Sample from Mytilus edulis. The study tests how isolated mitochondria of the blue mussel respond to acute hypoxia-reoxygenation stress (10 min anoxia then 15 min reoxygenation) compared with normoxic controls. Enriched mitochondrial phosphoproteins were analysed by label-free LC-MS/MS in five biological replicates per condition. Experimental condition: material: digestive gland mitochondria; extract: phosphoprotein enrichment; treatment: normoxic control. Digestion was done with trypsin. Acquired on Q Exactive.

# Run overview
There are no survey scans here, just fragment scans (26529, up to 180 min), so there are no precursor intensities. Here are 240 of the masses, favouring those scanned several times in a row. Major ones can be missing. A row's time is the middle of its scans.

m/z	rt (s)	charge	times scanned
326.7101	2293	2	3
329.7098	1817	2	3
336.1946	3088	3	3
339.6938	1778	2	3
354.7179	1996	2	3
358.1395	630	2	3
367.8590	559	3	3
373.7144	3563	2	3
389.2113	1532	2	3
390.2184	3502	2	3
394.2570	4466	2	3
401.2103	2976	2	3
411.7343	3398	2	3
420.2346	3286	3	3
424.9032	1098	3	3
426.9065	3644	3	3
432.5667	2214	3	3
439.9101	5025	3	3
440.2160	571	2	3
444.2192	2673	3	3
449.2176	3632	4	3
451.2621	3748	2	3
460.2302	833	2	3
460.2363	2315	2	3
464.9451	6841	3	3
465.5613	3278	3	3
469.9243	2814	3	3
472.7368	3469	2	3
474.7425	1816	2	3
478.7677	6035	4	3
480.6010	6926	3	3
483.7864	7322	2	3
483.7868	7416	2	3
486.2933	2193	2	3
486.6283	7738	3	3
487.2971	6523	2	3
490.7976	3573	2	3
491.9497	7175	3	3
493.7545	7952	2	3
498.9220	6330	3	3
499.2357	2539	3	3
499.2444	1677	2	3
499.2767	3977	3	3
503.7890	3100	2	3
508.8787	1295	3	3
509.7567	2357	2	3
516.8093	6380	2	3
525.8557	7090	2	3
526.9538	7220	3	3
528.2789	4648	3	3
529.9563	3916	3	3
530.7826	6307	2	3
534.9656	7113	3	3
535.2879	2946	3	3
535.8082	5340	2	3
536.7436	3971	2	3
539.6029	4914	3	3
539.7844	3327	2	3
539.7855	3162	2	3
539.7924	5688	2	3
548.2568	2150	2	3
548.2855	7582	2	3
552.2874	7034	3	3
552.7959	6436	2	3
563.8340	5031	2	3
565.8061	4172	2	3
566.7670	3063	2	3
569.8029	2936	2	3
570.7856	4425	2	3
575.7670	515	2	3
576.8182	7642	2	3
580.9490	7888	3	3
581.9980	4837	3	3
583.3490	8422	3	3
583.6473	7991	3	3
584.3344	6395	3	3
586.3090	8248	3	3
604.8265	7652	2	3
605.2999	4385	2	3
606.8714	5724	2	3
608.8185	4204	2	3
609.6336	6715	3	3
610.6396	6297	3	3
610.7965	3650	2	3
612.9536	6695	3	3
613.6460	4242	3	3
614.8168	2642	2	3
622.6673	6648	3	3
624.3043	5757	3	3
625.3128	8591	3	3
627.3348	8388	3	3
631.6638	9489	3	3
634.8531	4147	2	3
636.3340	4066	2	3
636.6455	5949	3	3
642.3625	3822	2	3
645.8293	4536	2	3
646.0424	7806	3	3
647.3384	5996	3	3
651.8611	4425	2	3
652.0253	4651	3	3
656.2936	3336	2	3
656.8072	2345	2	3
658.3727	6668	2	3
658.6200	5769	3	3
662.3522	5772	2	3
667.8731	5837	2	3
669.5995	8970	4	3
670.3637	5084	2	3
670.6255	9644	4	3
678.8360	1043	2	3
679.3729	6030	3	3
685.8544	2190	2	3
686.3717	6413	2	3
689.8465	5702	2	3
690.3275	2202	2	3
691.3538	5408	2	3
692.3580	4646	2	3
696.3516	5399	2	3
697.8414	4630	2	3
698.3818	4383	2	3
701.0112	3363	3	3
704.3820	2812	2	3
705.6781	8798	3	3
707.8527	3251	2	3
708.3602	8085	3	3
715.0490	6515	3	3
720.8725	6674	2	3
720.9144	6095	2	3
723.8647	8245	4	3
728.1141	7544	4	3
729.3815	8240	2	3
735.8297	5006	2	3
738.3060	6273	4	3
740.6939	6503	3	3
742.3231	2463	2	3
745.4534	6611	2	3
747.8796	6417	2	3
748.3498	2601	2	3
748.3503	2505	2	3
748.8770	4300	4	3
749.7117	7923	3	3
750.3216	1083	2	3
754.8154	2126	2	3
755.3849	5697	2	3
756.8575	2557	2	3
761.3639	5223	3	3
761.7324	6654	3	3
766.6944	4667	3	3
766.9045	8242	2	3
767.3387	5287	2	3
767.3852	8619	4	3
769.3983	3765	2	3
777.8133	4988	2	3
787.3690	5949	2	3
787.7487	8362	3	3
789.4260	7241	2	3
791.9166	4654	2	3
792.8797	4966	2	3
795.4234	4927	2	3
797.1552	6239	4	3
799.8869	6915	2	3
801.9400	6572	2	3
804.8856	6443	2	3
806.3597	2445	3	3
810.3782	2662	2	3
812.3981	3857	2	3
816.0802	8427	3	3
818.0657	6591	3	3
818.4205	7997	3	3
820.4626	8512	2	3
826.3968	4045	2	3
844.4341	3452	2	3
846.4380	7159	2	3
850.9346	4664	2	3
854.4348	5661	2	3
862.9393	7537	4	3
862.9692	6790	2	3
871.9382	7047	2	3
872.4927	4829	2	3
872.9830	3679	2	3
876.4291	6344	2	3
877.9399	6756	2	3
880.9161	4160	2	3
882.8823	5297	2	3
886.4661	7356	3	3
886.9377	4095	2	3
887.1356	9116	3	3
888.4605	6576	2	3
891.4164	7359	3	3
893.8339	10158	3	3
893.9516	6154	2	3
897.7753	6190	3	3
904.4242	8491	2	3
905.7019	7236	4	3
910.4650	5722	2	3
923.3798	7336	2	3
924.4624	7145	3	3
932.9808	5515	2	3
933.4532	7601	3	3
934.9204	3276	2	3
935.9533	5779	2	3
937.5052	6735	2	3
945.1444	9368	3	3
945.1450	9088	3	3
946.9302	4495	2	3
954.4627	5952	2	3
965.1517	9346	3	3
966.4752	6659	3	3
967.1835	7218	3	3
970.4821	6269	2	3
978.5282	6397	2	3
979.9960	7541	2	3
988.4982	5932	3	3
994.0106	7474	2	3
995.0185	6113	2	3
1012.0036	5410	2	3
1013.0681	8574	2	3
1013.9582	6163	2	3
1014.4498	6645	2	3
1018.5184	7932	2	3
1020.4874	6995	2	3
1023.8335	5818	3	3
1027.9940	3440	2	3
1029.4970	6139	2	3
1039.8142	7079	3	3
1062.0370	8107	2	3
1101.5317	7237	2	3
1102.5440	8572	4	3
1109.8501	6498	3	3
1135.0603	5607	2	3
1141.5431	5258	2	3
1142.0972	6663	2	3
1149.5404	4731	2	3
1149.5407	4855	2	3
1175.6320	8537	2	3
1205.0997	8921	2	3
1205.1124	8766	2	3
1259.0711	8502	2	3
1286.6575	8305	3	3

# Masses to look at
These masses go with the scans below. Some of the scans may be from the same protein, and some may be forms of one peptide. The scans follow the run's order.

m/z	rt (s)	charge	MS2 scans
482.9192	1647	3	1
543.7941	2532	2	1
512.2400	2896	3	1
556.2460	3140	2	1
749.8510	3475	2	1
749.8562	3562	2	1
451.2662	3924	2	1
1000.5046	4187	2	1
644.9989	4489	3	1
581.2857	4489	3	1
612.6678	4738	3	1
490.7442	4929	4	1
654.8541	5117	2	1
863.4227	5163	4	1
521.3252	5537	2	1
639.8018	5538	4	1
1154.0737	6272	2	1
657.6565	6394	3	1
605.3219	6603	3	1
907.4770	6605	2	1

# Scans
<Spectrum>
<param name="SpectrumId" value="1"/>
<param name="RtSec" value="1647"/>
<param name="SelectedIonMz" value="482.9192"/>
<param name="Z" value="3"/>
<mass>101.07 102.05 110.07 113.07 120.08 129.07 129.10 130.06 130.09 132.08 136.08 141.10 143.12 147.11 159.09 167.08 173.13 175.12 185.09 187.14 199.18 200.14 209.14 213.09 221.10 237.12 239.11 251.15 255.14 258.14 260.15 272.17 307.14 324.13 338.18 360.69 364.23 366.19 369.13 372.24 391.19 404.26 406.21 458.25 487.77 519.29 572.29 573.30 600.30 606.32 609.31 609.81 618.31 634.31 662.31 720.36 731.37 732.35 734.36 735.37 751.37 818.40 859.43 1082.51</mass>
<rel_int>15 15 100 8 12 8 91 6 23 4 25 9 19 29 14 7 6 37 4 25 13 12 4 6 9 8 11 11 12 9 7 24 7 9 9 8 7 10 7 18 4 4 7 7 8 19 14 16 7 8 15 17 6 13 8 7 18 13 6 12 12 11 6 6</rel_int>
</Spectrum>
Fragment assignments:
147.11  y1+ +K
404.26  y3+ +RT
519.29  y4+ +D
260.15  y4++
634.31  y5+ +D
731.37  y6+ +P
366.19  y6++
818.40  y7+ +S
1082.51  y9+ +TY
364.23  b3+ +LLH
129.10  y1-H2O+
130.09  y1-NH3+
199.18  a2+
110.07  H immonium
136.08  Y immonium
Sequences that fit:
1. LLHTYSPDDRTK picked at isotope +1 (99%)

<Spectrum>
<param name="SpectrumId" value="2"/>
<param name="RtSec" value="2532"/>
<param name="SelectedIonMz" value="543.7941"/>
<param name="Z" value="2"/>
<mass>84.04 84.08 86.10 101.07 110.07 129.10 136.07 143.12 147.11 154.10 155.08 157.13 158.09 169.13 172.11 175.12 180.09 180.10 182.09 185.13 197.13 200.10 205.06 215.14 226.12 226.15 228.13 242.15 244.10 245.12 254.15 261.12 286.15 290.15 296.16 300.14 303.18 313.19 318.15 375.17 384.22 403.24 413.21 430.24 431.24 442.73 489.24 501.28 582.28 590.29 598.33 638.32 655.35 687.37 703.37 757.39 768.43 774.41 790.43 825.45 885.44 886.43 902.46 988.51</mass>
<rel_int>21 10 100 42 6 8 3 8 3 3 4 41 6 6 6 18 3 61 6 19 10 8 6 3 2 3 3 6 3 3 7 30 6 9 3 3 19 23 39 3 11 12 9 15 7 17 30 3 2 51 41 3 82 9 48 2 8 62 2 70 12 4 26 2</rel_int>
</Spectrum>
Fragment assignments:
175.12  y1+ +R
303.18  y2+ +Q
489.24  y4+ +GE
590.29  y5+ +T
703.37  y6+ +L
774.41  y7+ +A
902.46  y8+ +Q
185.13  b2+ +AL
313.19  b3+ +Q
384.22  b4+ +A
158.09  y1-NH3+
286.15  y2-NH3+
885.44  y8-NH3+
442.73  y8-H2O++
296.16  b3-NH3+
157.13  a2+
172.11  internal QA-CO
197.13  internal LT-H2O
200.10  internal QA
215.14  internal LT
242.15  internal LQ
84.04  E-H2O immonium
86.10  L/I immonium
101.07  Q immonium
Sequences that fit:
1. ALQALTGEQR (90%)

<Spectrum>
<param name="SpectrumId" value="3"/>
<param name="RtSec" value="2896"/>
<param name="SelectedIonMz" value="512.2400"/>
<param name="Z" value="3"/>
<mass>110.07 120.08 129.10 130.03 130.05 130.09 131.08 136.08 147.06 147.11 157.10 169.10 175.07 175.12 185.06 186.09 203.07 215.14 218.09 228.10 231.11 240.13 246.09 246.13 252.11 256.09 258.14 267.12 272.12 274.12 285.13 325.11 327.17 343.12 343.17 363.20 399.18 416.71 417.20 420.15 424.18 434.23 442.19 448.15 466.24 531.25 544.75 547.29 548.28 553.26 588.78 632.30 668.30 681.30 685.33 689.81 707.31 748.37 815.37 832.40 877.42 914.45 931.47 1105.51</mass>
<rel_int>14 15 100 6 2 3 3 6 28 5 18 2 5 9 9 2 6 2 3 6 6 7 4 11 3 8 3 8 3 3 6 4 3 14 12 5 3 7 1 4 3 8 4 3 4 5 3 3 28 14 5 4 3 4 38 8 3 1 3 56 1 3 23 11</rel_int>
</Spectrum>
Fragment assignments:
175.12  y1+ +R
363.20  y3+ +ST
434.23  y4+ +A
548.28  y5+ +N
685.33  y6+ +H
343.17  y6++
832.40  y7+ +F
416.71  y7++
931.47  y8+ +V
466.24  y8++
1105.51  y9+ +C[+71.0371]
553.26  y9++
588.78  y10++ +A
632.30  y11++ +S
689.81  y12++ +D
157.10  b2+ +GV
272.12  b3+ +D
531.25  y5-NH3+
668.30  y6-NH3+
815.37  y7-NH3+
914.45  y8-NH3+
544.75  y9-NH3++
681.30  y12-NH3++
129.10  a2+
175.07  internal DS-CO
185.06  internal DS-H2O
203.07  internal DS
218.09  internal AC[+71.0371]-CO
246.09  internal AC[+71.0371]
246.13  internal C[+71.0371]V-CO
252.11  internal HN
274.12  internal C[+71.0371]V
285.13  internal FH
399.18  internal FHN
448.15  internal DSAC[+71.0371]
110.07  H immonium
120.08  F immonium
Sequences that fit:
1. GVDSAC[+71.0371]VFHNASTR (90%)

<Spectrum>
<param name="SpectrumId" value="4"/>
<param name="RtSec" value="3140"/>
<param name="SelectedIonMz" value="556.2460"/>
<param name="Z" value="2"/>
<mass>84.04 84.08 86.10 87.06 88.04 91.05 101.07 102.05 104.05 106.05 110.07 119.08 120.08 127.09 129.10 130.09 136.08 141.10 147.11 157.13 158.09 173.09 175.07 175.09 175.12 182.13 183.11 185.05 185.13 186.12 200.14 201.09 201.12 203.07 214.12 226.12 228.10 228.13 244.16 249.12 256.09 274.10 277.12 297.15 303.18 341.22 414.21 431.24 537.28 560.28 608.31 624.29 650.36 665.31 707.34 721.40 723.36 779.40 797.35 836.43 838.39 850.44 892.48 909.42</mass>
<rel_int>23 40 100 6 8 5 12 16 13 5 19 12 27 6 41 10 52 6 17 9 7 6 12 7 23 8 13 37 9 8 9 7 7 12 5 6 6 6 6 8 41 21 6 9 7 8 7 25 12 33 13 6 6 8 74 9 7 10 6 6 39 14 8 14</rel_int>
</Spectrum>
Fragment assignments:
175.12  y1+ +R
303.18  y3+ +GA
431.24  y4+ +Q
560.28  y5+ +E
707.34  y6+ +F
838.39  y7+ +M
909.42  y8+ +A
203.07  b2+ +DS
274.10  b3+ +A
158.09  y1-NH3+
414.21  y4-NH3+
185.05  b2-H2O+
256.09  b3-H2O+
88.04  a1+
175.07  a2+
84.04  E-H2O immonium
101.07  Q immonium
102.05  E immonium
104.05  M immonium
120.08  F immonium
Sequences that fit:
1. DSAMFEQGAR (99%)

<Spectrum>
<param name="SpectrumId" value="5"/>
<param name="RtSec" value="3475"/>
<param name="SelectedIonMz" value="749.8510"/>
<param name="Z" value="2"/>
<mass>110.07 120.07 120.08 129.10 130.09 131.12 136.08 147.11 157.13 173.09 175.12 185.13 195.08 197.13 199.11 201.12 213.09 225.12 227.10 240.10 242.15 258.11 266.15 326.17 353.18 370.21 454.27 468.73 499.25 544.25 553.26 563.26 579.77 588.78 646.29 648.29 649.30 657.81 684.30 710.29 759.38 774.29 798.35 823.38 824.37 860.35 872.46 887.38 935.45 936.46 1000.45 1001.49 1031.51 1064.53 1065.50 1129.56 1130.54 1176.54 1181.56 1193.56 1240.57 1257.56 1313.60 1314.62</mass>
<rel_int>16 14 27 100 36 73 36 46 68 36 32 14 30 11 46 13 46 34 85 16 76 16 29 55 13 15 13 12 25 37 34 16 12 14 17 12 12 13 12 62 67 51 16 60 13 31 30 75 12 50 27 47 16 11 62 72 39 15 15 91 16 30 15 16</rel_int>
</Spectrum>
Fragment assignments:
175.12  y1+ +R
774.29  y6+
887.38  y7+ +I
1000.45  y8+ +I
1257.56  y10+ +QE
242.15  b2+ +LQ
370.21  b3+ +Q
499.25  b4+ +E
872.46  b7+ +IIM[+15.9949]
1193.56  b10+ +SM[+15.9949]S
563.26  y5-CH4SO+
710.29  y6-CH4SO+
823.38  y7-CH4SO+
936.46  y8-CH4SO+
1065.50  y9-CH4SO+
684.30  y11-H2O++
225.12  b2-NH3+
353.18  b3-NH3+
1129.56  b10-CH4SO+
1176.54  b10-NH3+
Sequences that fit:
1. LQQEIIM[+15.9949]SM[+15.9949]SMR (35%)
2. LQQEIIMSM[+15.9949]SM[+15.9949]R (30%)
3. LQQEIIM[+15.9949]SMSM[+15.9949]R (25%)
The site of the modification is ambiguous.

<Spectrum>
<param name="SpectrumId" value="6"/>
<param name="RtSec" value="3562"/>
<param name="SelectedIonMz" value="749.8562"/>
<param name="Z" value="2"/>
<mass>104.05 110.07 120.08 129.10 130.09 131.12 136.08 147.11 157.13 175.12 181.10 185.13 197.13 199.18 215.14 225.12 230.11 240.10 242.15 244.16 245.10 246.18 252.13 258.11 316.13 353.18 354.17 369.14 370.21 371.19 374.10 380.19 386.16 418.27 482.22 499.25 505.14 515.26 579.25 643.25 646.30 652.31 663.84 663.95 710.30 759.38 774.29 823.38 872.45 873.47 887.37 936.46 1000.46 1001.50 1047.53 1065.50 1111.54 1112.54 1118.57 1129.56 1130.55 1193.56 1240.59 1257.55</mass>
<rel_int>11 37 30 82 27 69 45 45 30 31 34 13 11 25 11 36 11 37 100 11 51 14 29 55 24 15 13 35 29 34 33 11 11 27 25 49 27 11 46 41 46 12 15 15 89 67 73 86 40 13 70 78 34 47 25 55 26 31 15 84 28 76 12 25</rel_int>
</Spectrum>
Fragment assignments:
175.12  y1+ +R
643.25  y5+
774.29  y6+ +M
887.37  y7+ +I
1000.46  y8+ +I
1257.55  y10+ +QE
242.15  b2+ +LQ
370.21  b3+ +Q
499.25  b4+ +E
579.25  y5-CH4SO+
710.30  y6-CH4SO+
823.38  y7-CH4SO+
936.46  y8-CH4SO+
1065.50  y9-CH4SO+
1193.56  y10-CH4SO+
225.12  b2-NH3+
353.18  b3-NH3+
482.22  b4-NH3+
371.19  internal QEI
386.16  internal QQE
104.05  M immonium
Sequences that fit:
1. LQQEIIMSM[+15.9949]SM[+15.9949]R (98%)

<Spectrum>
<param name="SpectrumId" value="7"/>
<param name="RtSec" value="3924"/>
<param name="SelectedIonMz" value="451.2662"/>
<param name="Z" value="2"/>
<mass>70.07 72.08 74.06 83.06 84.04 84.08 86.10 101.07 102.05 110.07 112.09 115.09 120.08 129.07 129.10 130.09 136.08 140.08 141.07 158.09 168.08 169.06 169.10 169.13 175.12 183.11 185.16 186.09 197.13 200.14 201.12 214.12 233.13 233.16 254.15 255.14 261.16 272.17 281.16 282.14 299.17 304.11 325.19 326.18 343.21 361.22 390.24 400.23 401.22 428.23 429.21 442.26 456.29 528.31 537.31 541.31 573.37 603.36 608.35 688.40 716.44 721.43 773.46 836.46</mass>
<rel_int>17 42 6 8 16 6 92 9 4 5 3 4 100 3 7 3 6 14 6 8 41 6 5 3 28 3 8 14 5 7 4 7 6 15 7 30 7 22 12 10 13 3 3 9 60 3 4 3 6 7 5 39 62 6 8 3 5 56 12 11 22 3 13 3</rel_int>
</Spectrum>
Fragment assignments:
175.12  y1+ +R
272.17  y2+ +P
343.21  y3+ +A
456.29  y4+ +I
603.36  y5+ +F
716.44  y6+ +L
773.46  y7+ +G
186.09  b2+ +QG
299.17  b3+ +L
255.14  y2-NH3+
326.18  y3-NH3+
168.08  b2-H2O+
169.06  b2-NH3+
281.16  b3-H2O+
282.14  b3-NH3+
428.23  b4-H2O+
429.21  b4-NH3+
541.31  b5-H2O+
101.07  a1+
158.09  a2+
442.26  prec-H2O++
169.10  internal AP
233.16  internal LF-CO
261.16  internal LF
70.07  P immonium
84.04  Q-NH3 immonium
86.10  L/I immonium
112.09  R-NH3 immonium
120.08  F immonium
Sequences that fit:
1. QGLFIAPR (99%)

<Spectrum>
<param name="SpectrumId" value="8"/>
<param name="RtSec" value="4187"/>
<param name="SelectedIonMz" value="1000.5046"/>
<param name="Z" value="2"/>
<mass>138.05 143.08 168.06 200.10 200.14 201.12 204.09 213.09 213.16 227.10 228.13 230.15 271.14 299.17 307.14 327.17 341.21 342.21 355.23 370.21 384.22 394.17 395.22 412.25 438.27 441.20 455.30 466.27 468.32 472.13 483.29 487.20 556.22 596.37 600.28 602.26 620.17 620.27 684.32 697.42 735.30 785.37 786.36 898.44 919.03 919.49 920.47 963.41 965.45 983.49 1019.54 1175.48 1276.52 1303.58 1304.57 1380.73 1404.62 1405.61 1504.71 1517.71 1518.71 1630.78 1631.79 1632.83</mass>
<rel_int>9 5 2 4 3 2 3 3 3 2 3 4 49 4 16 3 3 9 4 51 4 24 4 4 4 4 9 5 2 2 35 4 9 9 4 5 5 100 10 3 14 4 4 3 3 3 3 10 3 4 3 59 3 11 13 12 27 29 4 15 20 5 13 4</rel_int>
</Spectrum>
Fragment assignments:
307.14  y2+ +C[+57.0215]K
394.17  y3+ +S
620.27  y5+ +PE
735.30  y6+ +D
963.41  y8+ +ID
1175.48  y10+ +PD
1303.58  y11+ +K
1404.62  y12+ +T
1517.71  y13+ +I
1630.78  y14+ +L
143.08  b2+ +AA
271.14  b3+ +Q
370.21  b4+ +V
483.29  b5+ +L
596.37  b6+ +I
697.42  b7+ +T
1380.73  b13+
602.26  y5-H2O+
466.27  b5-NH3+
342.21  a4+
455.30  a5+
200.10  internal AQ
200.14  internal QV-CO
213.09  internal PD
213.16  internal VL
227.10  internal PE
228.13  internal QV
230.15  internal TK
299.17  internal AQV
341.21  internal QVL
412.25  internal AQVL
441.20  internal PDID
556.22  internal PDIDD
1405.61  y12+ 13C
1518.71  y13+ 13C
Sequences that fit:
1. AAQVLITKPDIDDPESC[+57.0215]K (99%)

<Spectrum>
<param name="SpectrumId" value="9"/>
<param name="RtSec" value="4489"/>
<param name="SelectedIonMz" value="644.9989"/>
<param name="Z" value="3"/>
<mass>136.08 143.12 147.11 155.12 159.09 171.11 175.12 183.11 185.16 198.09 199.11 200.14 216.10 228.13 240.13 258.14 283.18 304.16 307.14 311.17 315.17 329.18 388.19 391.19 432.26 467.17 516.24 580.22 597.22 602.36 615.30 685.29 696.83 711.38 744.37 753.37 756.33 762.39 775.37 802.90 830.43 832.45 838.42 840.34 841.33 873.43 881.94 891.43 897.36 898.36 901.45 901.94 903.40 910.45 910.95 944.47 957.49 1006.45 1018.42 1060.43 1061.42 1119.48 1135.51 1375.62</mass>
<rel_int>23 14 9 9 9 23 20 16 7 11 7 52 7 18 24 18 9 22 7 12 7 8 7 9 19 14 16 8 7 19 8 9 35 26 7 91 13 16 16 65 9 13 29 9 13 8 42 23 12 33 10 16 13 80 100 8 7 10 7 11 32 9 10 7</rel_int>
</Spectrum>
Fragment assignments:
175.12  y1+ +R
432.26  y4+ +SLG
602.36  y6+ +GL
762.39  y7+ +C[+57.0215]
891.43  y8+ +E
1006.45  y9+ +D
1135.51  y10+ +E
696.83  y12++ +TR
753.37  y13++ +I
802.90  y14++ +V
838.42  y15++ +A
881.94  y16++ +S
910.45  y17++ +G
171.11  b2+ +LG
258.14  b3+ +S
329.18  b4+ +A
1375.62  y12-NH3+
901.45  y17-H2O++
901.94  y17-NH3++
240.13  b3-H2O+
311.17  b4-H2O+
143.12  a2+
198.09  internal GSA-H2O
216.10  internal GSA
315.17  internal GSAV
910.95  y17++ 13C
Sequences that fit:
1. LGSAVITREDEC[+57.0215]GLSLGR (99%)
Another precursor seems to contribute: NLYGPFEC[+57.0215]C[+57.0215]K (2+, m/z 644.27): y1+ 147.11, b2+ 228.13, y2+ 307.14, b3+ 391.19, y3+ 467.17, y6+ 840.34, y7+ 897.36

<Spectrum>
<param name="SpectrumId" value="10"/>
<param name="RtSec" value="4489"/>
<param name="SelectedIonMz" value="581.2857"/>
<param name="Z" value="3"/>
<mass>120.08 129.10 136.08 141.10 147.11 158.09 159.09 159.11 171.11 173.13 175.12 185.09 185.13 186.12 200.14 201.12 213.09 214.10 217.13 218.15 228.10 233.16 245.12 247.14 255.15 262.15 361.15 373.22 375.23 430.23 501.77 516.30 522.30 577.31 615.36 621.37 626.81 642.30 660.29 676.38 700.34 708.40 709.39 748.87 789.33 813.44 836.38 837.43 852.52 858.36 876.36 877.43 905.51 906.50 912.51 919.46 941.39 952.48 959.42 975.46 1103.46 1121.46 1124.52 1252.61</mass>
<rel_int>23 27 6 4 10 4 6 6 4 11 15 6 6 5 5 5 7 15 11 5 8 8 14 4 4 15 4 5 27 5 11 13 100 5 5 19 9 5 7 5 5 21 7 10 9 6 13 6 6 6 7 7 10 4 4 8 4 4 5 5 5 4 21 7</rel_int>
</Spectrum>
Fragment assignments: no assignments
Sequences that fit: no peptide assigned

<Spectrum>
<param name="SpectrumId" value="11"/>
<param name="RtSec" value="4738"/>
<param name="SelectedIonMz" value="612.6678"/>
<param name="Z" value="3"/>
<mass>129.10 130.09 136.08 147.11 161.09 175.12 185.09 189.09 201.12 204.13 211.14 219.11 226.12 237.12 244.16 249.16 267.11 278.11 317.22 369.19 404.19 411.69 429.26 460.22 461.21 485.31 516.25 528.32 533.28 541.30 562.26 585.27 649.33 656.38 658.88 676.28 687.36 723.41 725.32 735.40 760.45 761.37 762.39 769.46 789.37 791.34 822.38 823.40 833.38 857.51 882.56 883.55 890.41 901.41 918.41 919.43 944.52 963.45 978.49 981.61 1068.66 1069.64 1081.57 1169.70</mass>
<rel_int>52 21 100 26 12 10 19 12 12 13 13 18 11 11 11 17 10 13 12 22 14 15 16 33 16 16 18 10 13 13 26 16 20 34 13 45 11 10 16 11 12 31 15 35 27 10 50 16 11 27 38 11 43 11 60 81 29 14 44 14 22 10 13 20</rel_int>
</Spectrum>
Fragment assignments:
147.11  y1+ +K
244.16  y2+ +P
528.32  y4+ +QR
656.38  y5+ +Q
769.46  y6+ +I
981.61  y8+ +VL
1068.66  y9+ +S
1169.70  y10+ +T
658.88  y11++ +F
723.41  y12++ +E
189.09  b2+ +TS
129.10  y1-H2O+
130.09  y1-NH3+
161.09  a2+
Sequences that fit:
1. TSTTEFTSVLIQQRPK (99%)

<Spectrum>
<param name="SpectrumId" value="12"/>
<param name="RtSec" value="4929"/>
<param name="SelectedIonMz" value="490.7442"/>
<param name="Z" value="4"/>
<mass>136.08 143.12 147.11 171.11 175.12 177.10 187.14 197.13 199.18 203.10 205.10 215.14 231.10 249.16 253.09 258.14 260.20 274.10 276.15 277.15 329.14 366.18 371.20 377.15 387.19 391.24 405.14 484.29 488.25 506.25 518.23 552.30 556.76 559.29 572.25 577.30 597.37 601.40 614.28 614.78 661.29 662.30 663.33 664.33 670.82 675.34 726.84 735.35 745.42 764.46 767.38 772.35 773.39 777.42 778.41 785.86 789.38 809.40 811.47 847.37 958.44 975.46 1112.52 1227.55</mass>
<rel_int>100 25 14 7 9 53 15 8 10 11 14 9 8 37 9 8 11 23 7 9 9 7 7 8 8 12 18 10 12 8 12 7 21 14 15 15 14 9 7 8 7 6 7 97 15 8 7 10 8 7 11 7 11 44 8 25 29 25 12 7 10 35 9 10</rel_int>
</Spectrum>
Fragment assignments:
147.11  y1+ +K
276.15  y2+ +E
675.34  y5+ +NER
789.38  y6+ +N
975.46  y7+ +W
1112.52  y8+ +H
556.76  y8++
1227.55  y9+ +D
614.28  y9++
670.82  y10++ +I
735.35  y11++ +E
785.86  y12++ +T
277.15  b2+ +YL
258.14  y2-H2O+
772.35  y6-NH3+
958.44  y7-NH3+
662.30  y10-NH3++
249.16  a2+
366.18  internal IDH
136.08  Y immonium
614.78  y9++ 13C
Sequences that fit:
1. YLLTEIDHWNNEREK (99%)

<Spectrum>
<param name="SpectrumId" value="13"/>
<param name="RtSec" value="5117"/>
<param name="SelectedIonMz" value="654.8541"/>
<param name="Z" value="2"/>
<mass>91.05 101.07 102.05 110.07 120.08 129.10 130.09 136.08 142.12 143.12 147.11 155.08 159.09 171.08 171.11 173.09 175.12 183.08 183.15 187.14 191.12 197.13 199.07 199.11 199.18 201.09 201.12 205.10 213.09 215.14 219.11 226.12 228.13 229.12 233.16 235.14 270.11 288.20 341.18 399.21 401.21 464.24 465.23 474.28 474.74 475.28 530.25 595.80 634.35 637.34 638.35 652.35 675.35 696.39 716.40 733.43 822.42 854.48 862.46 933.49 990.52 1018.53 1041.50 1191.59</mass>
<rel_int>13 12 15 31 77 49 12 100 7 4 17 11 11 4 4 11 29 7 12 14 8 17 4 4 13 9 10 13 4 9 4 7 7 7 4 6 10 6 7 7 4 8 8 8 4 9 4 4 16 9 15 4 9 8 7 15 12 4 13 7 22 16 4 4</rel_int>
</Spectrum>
Fragment assignments:
175.12  y1+ +R
464.24  y4+ +STT
634.35  y6+ +GI
733.43  y7+ +V
862.46  y8+ +E
933.49  y9+ +A
990.52  y10+ +G
205.10  b2+ +FG
716.40  y7-NH3+
228.13  internal GLG
102.05  E immonium
120.08  F immonium
Sequences that fit:
1. FGLGAEVGISTTR picked at isotope +1 (99%)

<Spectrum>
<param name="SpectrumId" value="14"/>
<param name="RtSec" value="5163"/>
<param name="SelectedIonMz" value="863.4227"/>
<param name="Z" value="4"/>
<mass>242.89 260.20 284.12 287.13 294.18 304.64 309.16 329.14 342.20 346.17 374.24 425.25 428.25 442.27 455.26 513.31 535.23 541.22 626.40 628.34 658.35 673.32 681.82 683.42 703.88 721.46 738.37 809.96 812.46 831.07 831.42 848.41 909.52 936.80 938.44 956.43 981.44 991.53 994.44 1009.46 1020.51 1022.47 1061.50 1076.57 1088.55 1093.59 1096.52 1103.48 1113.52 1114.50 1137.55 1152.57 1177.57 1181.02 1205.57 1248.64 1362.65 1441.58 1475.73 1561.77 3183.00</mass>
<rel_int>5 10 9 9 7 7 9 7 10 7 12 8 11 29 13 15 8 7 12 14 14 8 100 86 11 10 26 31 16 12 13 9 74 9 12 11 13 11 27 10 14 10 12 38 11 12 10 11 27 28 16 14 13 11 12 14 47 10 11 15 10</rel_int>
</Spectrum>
Fragment assignments: no assignments
Sequences that fit: none found

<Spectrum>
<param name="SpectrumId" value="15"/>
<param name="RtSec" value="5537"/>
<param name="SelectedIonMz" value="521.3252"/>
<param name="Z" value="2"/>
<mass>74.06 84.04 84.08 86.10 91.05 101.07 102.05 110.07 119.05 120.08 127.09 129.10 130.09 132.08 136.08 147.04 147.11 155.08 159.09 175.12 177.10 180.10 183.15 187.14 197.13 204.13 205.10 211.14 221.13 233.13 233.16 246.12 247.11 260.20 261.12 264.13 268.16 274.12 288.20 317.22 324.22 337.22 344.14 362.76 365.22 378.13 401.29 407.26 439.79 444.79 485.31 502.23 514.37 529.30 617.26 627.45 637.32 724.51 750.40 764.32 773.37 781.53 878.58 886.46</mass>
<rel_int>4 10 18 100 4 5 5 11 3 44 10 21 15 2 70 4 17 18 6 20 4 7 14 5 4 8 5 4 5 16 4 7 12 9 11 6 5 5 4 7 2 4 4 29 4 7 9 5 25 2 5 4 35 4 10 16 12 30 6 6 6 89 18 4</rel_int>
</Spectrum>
Fragment assignments:
175.12  y1+ +R
288.20  y2+ +I
401.29  y3+ +L
514.37  y4+ +L
627.45  y5+ +I
724.51  y6+ +P
362.76  y6++
781.53  y7+ +G
878.58  y8+ +P
439.79  y8++
261.12  b2+ +YP
233.13  a2+
127.09  internal PG-CO
155.08  internal PG
183.15  internal PI-CO
211.14  internal PI
268.16  internal GPI
324.22  internal PIL
365.22  internal PGPI
86.10  L/I immonium
136.08  Y immonium
Sequences that fit:
1. YPGPILLIR (99%)

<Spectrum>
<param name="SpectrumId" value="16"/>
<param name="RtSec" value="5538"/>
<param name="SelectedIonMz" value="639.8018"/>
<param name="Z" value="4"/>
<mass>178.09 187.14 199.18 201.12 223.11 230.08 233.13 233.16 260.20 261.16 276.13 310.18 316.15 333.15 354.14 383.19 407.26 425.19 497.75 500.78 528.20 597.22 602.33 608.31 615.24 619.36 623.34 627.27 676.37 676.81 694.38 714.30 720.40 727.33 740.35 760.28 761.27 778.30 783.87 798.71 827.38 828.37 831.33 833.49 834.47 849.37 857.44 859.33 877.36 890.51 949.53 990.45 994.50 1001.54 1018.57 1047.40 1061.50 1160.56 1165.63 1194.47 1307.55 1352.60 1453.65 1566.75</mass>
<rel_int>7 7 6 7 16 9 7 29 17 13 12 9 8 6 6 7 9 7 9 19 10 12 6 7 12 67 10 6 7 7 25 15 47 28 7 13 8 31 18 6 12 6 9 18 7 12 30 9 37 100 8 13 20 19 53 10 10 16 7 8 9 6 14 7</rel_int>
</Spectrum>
Fragment assignments:
260.20  y2+ +LK
407.26  y3+ +F
623.34  y5+ +SE
694.38  y6+ +A
857.44  y7+ +Y
994.50  y8+ +H
497.75  y8++
1352.60  y11+ +DNE
676.81  y11++
1453.65  y12+ +T
727.33  y12++
1566.75  y13+ +I
783.87  y13++
740.35  y19+++
778.30  b7+
877.36  b8+ +V
990.45  b9+ +I
760.28  b7-H2O+
223.11  a2+
849.37  a8+
316.15  internal TDV
354.14  internal HTD
Sequences that fit:
1. YSSSHTDVIITDNEHYASEFLK (99%)

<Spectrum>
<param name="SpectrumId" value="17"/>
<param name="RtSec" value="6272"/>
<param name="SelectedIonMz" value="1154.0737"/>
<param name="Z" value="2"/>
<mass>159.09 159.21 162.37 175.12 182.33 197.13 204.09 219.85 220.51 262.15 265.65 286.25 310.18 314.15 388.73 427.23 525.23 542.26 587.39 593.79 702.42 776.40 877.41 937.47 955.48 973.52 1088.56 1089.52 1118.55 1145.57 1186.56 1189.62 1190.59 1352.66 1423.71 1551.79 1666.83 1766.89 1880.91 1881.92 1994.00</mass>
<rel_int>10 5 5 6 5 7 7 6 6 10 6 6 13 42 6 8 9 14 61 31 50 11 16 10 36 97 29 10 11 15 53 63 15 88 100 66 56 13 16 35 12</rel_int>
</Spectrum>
Fragment assignments:
175.12  y1+ +R
262.15  y2+ +S
587.39  y5+ +VLI
702.42  y6+ +D
973.52  y9+ +GVD
1088.56  y10+ +D
1189.62  y11+ +T
1352.66  y12+ +Y
1423.71  y13+ +A
1551.79  y14+ +K
776.40  y14++
1666.83  y15+ +D
1880.91  y17+ +DV
1994.00  y18+ +I
314.15  b3+ +ANQ
427.23  b4+ +I
542.26  b5+ +D
955.48  b9+
1118.55  b10+ +Y
525.23  b5-NH3+
937.47  b9-H2O+
1145.57  prec-NH3++
1881.92  y17+ 13C
Sequences that fit:
1. ANQIDVDKAYTDGVDDVLISR (99%)

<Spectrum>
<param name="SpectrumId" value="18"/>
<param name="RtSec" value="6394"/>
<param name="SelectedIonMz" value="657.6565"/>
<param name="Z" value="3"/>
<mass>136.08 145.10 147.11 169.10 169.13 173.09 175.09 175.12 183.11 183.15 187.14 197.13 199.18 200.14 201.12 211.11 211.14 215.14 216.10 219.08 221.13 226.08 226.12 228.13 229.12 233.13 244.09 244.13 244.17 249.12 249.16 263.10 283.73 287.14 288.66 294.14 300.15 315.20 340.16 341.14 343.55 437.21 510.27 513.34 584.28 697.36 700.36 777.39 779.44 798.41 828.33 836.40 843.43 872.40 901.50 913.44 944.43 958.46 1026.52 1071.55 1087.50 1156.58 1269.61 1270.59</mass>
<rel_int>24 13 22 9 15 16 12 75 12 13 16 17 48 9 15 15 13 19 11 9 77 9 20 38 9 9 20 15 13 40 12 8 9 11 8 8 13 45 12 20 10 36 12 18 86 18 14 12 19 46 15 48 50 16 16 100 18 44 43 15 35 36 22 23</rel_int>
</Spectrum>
Fragment assignments:
175.12  y1+ +R
437.21  y3+ +FD
584.28  y4+ +F
697.36  y5+ +L
798.41  y6+ +T
913.44  y7+ +D
1026.52  y8+ +I
1269.61  y10+ +NE
228.13  b2+ +VQ
944.43  b8+
211.11  b2-NH3+
200.14  a2+
Sequences that fit:
1. VQTEDKNEIDTLFFDR picked at isotope +1 (98%)

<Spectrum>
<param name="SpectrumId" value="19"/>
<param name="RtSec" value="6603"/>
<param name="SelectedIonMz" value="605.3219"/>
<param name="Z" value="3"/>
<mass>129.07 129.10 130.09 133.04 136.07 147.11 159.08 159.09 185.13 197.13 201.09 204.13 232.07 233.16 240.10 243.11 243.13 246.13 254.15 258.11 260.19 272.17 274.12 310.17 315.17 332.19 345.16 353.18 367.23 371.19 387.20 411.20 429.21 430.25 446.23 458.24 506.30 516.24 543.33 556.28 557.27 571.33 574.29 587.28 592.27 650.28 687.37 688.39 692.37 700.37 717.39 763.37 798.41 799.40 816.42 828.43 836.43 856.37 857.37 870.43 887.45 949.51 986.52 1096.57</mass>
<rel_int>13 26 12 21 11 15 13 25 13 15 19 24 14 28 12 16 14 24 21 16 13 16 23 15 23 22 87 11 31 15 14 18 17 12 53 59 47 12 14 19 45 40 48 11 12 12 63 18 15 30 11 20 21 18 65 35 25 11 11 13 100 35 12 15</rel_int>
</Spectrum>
Fragment assignments:
147.11  y1+ +K
204.13  y2+ +G
332.19  y3+ +Q
446.23  y4+ +N
574.29  y5+ +Q
687.37  y6+ +L
816.42  y7+ +E
887.45  y8+ +A
986.52  y9+ +V
185.13  b2+ +LA
345.16  b3+ +C[+57.0215]
458.24  b4+ +I
571.33  b5+ +I
700.37  b6+ +E
828.43  b7+ +Q
129.10  y1-H2O+
130.09  y1-NH3+
315.17  y3-NH3+
429.21  y4-NH3+
557.27  y5-NH3+
798.41  y7-H2O+
799.40  y7-NH3+
870.43  y8-NH3+
1096.57  y10-H2O+
430.25  a4+
543.33  a5+
201.09  internal AE
232.07  internal AC[+57.0215]
240.10  internal EQ-H2O
243.11  internal QN
243.13  internal IE
246.13  internal C[+57.0215]I-CO
258.11  internal EQ
274.12  internal C[+57.0215]I
353.18  internal IEQ-H2O
371.19  internal IEQ
387.20  internal C[+57.0215]II
516.24  internal C[+57.0215]IIE
133.04  C(cam) immonium
Sequences that fit:
1. LAC[+57.0215]IIEQVAELQNQGK (99%)

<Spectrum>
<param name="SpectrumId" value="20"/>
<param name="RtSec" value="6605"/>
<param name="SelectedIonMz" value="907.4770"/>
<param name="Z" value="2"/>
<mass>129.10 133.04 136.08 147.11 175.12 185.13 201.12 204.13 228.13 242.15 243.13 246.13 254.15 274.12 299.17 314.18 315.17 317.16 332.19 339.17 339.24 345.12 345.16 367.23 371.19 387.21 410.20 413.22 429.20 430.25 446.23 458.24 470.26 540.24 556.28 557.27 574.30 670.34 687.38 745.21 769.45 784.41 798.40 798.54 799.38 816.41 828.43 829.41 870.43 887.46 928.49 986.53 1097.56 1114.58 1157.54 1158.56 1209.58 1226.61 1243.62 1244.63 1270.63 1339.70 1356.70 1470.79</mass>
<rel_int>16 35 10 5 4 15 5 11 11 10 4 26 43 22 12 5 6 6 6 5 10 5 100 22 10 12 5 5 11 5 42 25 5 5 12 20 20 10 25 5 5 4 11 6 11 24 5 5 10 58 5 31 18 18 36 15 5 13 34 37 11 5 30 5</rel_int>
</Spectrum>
Same neutral mass as scan 19, in a different charge state and at about the same time. The peaks in common include that scan's y2+, y3+, y4+, y5+, y6+, y7+, y8+ and y9+.
Fragment assignments:
147.11  y1+ +K
204.13  y2+ +G
332.19  y3+ +Q
446.23  y4+ +N
574.30  y5+ +Q
687.38  y6+ +L
816.41  y7+ +E
887.46  y8+ +A
986.53  y9+ +V
1114.58  y10+ +Q
1243.62  y11+ +E
1356.70  y12+ +I
185.13  b2+ +LA
345.16  b3+ +C[+57.0215]
458.24  b4+ +I
828.43  b7+ +IEQ
129.10  y1-H2O+
315.17  y3-NH3+
429.20  y4-NH3+
557.27  y5-NH3+
670.34  y6-NH3+
798.40  y7-H2O+
799.38  y7-NH3+
870.43  y8-NH3+
1097.56  y10-NH3+
1226.61  y11-NH3+
317.16  a3+
430.25  a4+
228.13  internal QV
242.15  internal LQ
243.13  internal IE
246.13  internal C[+57.0215]I-CO
274.12  internal C[+57.0215]I
299.17  internal QVA
371.19  internal IEQ
387.21  internal C[+57.0215]II
470.26  internal IEQV
133.04  C(cam) immonium
1244.63  y11+ 13C
Sequences that fit:
1. LAC[+57.0215]IIEQVAELQNQGK (99%)

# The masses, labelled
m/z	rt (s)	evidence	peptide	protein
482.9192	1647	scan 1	LLHTYSPDDRTK picked at isotope +1	Delta-1-pyrroline-5-carboxylate synthase (A0A8S3T1Z1)
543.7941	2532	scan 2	ALQALTGEQR	Delta-1-pyrroline-5-carboxylate synthase (A0A8S3T1Z1)
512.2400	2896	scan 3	GVDSAC[+71.0371]VFHNASTR	Delta-1-pyrroline-5-carboxylate synthase (A0A8S3T1Z1)
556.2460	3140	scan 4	DSAMFEQGAR	Isocitrate dehydrogenase [NAD] subunit, mitochondrial (A0A8S3Q4Y3)
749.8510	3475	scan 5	LQQEIIM[+15.9949]SM[+15.9949]SMR (site uncertain)	Delta-1-pyrroline-5-carboxylate synthase (A0A8S3T1Z1)
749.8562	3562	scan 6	LQQEIIMSM[+15.9949]SM[+15.9949]R	Delta-1-pyrroline-5-carboxylate synthase (A0A8S3T1Z1)
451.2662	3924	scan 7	QGLFIAPR	Delta-1-pyrroline-5-carboxylate synthase (A0A8S3T1Z1)
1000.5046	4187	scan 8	AAQVLITKPDIDDPESC[+57.0215]K	Delta-1-pyrroline-5-carboxylate synthase (A0A8S3T1Z1)
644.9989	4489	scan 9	LGSAVITREDEC[+57.0215]GLSLGR	Delta-1-pyrroline-5-carboxylate synthase (A0A8S3T1Z1)
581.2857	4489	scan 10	unassigned	-
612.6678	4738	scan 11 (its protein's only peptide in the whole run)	TSTTEFTSVLIQQRPK	Glucose dehydrogenase [FAD, quinone] (A0A8S3UGD7) (rests on one peptide)
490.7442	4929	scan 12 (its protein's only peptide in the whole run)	YLLTEIDHWNNEREK	a variant or close relative of HSac2 domain-containing protein (A0A8S3V2Y4) (rests on one peptide)
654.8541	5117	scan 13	FGLGAEVGISTTR picked at isotope +1	Delta-1-pyrroline-5-carboxylate synthase (A0A8S3T1Z1)
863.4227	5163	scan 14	unassigned	-
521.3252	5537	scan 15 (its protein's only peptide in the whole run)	YPGPILLIR	Protein ABHD16A,Protein ABHD16B (A0A8S3RP73) (rests on one peptide)
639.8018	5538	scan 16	YSSSHTDVIITDNEHYASEFLK	Delta-1-pyrroline-5-carboxylate synthase (A0A8S3T1Z1)
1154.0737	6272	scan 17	ANQIDVDKAYTDGVDDVLISR	Delta-1-pyrroline-5-carboxylate synthase (A0A8S3T1Z1)
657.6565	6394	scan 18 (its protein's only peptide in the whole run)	VQTEDKNEIDTLFFDR picked at isotope +1	Protein ABHD16A,Protein ABHD16B (A0A8S3RP73) (rests on one peptide)
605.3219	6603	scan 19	LAC[+57.0215]IIEQVAELQNQGK	Delta-1-pyrroline-5-carboxylate synthase (A0A8S3T1Z1)
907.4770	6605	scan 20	LAC[+57.0215]IIEQVAELQNQGK	Delta-1-pyrroline-5-carboxylate synthase (A0A8S3T1Z1)

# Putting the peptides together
- Scans 1, 2, 3, 5, 6, 7, 8, 9, 13, 16, 17, 19 and 20: 11 peptides of Delta-1-pyrroline-5-carboxylate synthase (MEDL_37784, A0A8S3T1Z1). These scans cover residues 102-135, 152-163, 174-181, 206-223, 303-314, 394-403, 424-444, 588-623 and 630-642 of its 705 residues.
- Scans 15 and 18: 2 peptides of Protein ABHD16A,Protein ABHD16B (MEDL_22291, A0A8S3RP73). These scans cover residues 17-32 and 180-188 of its 319 residues.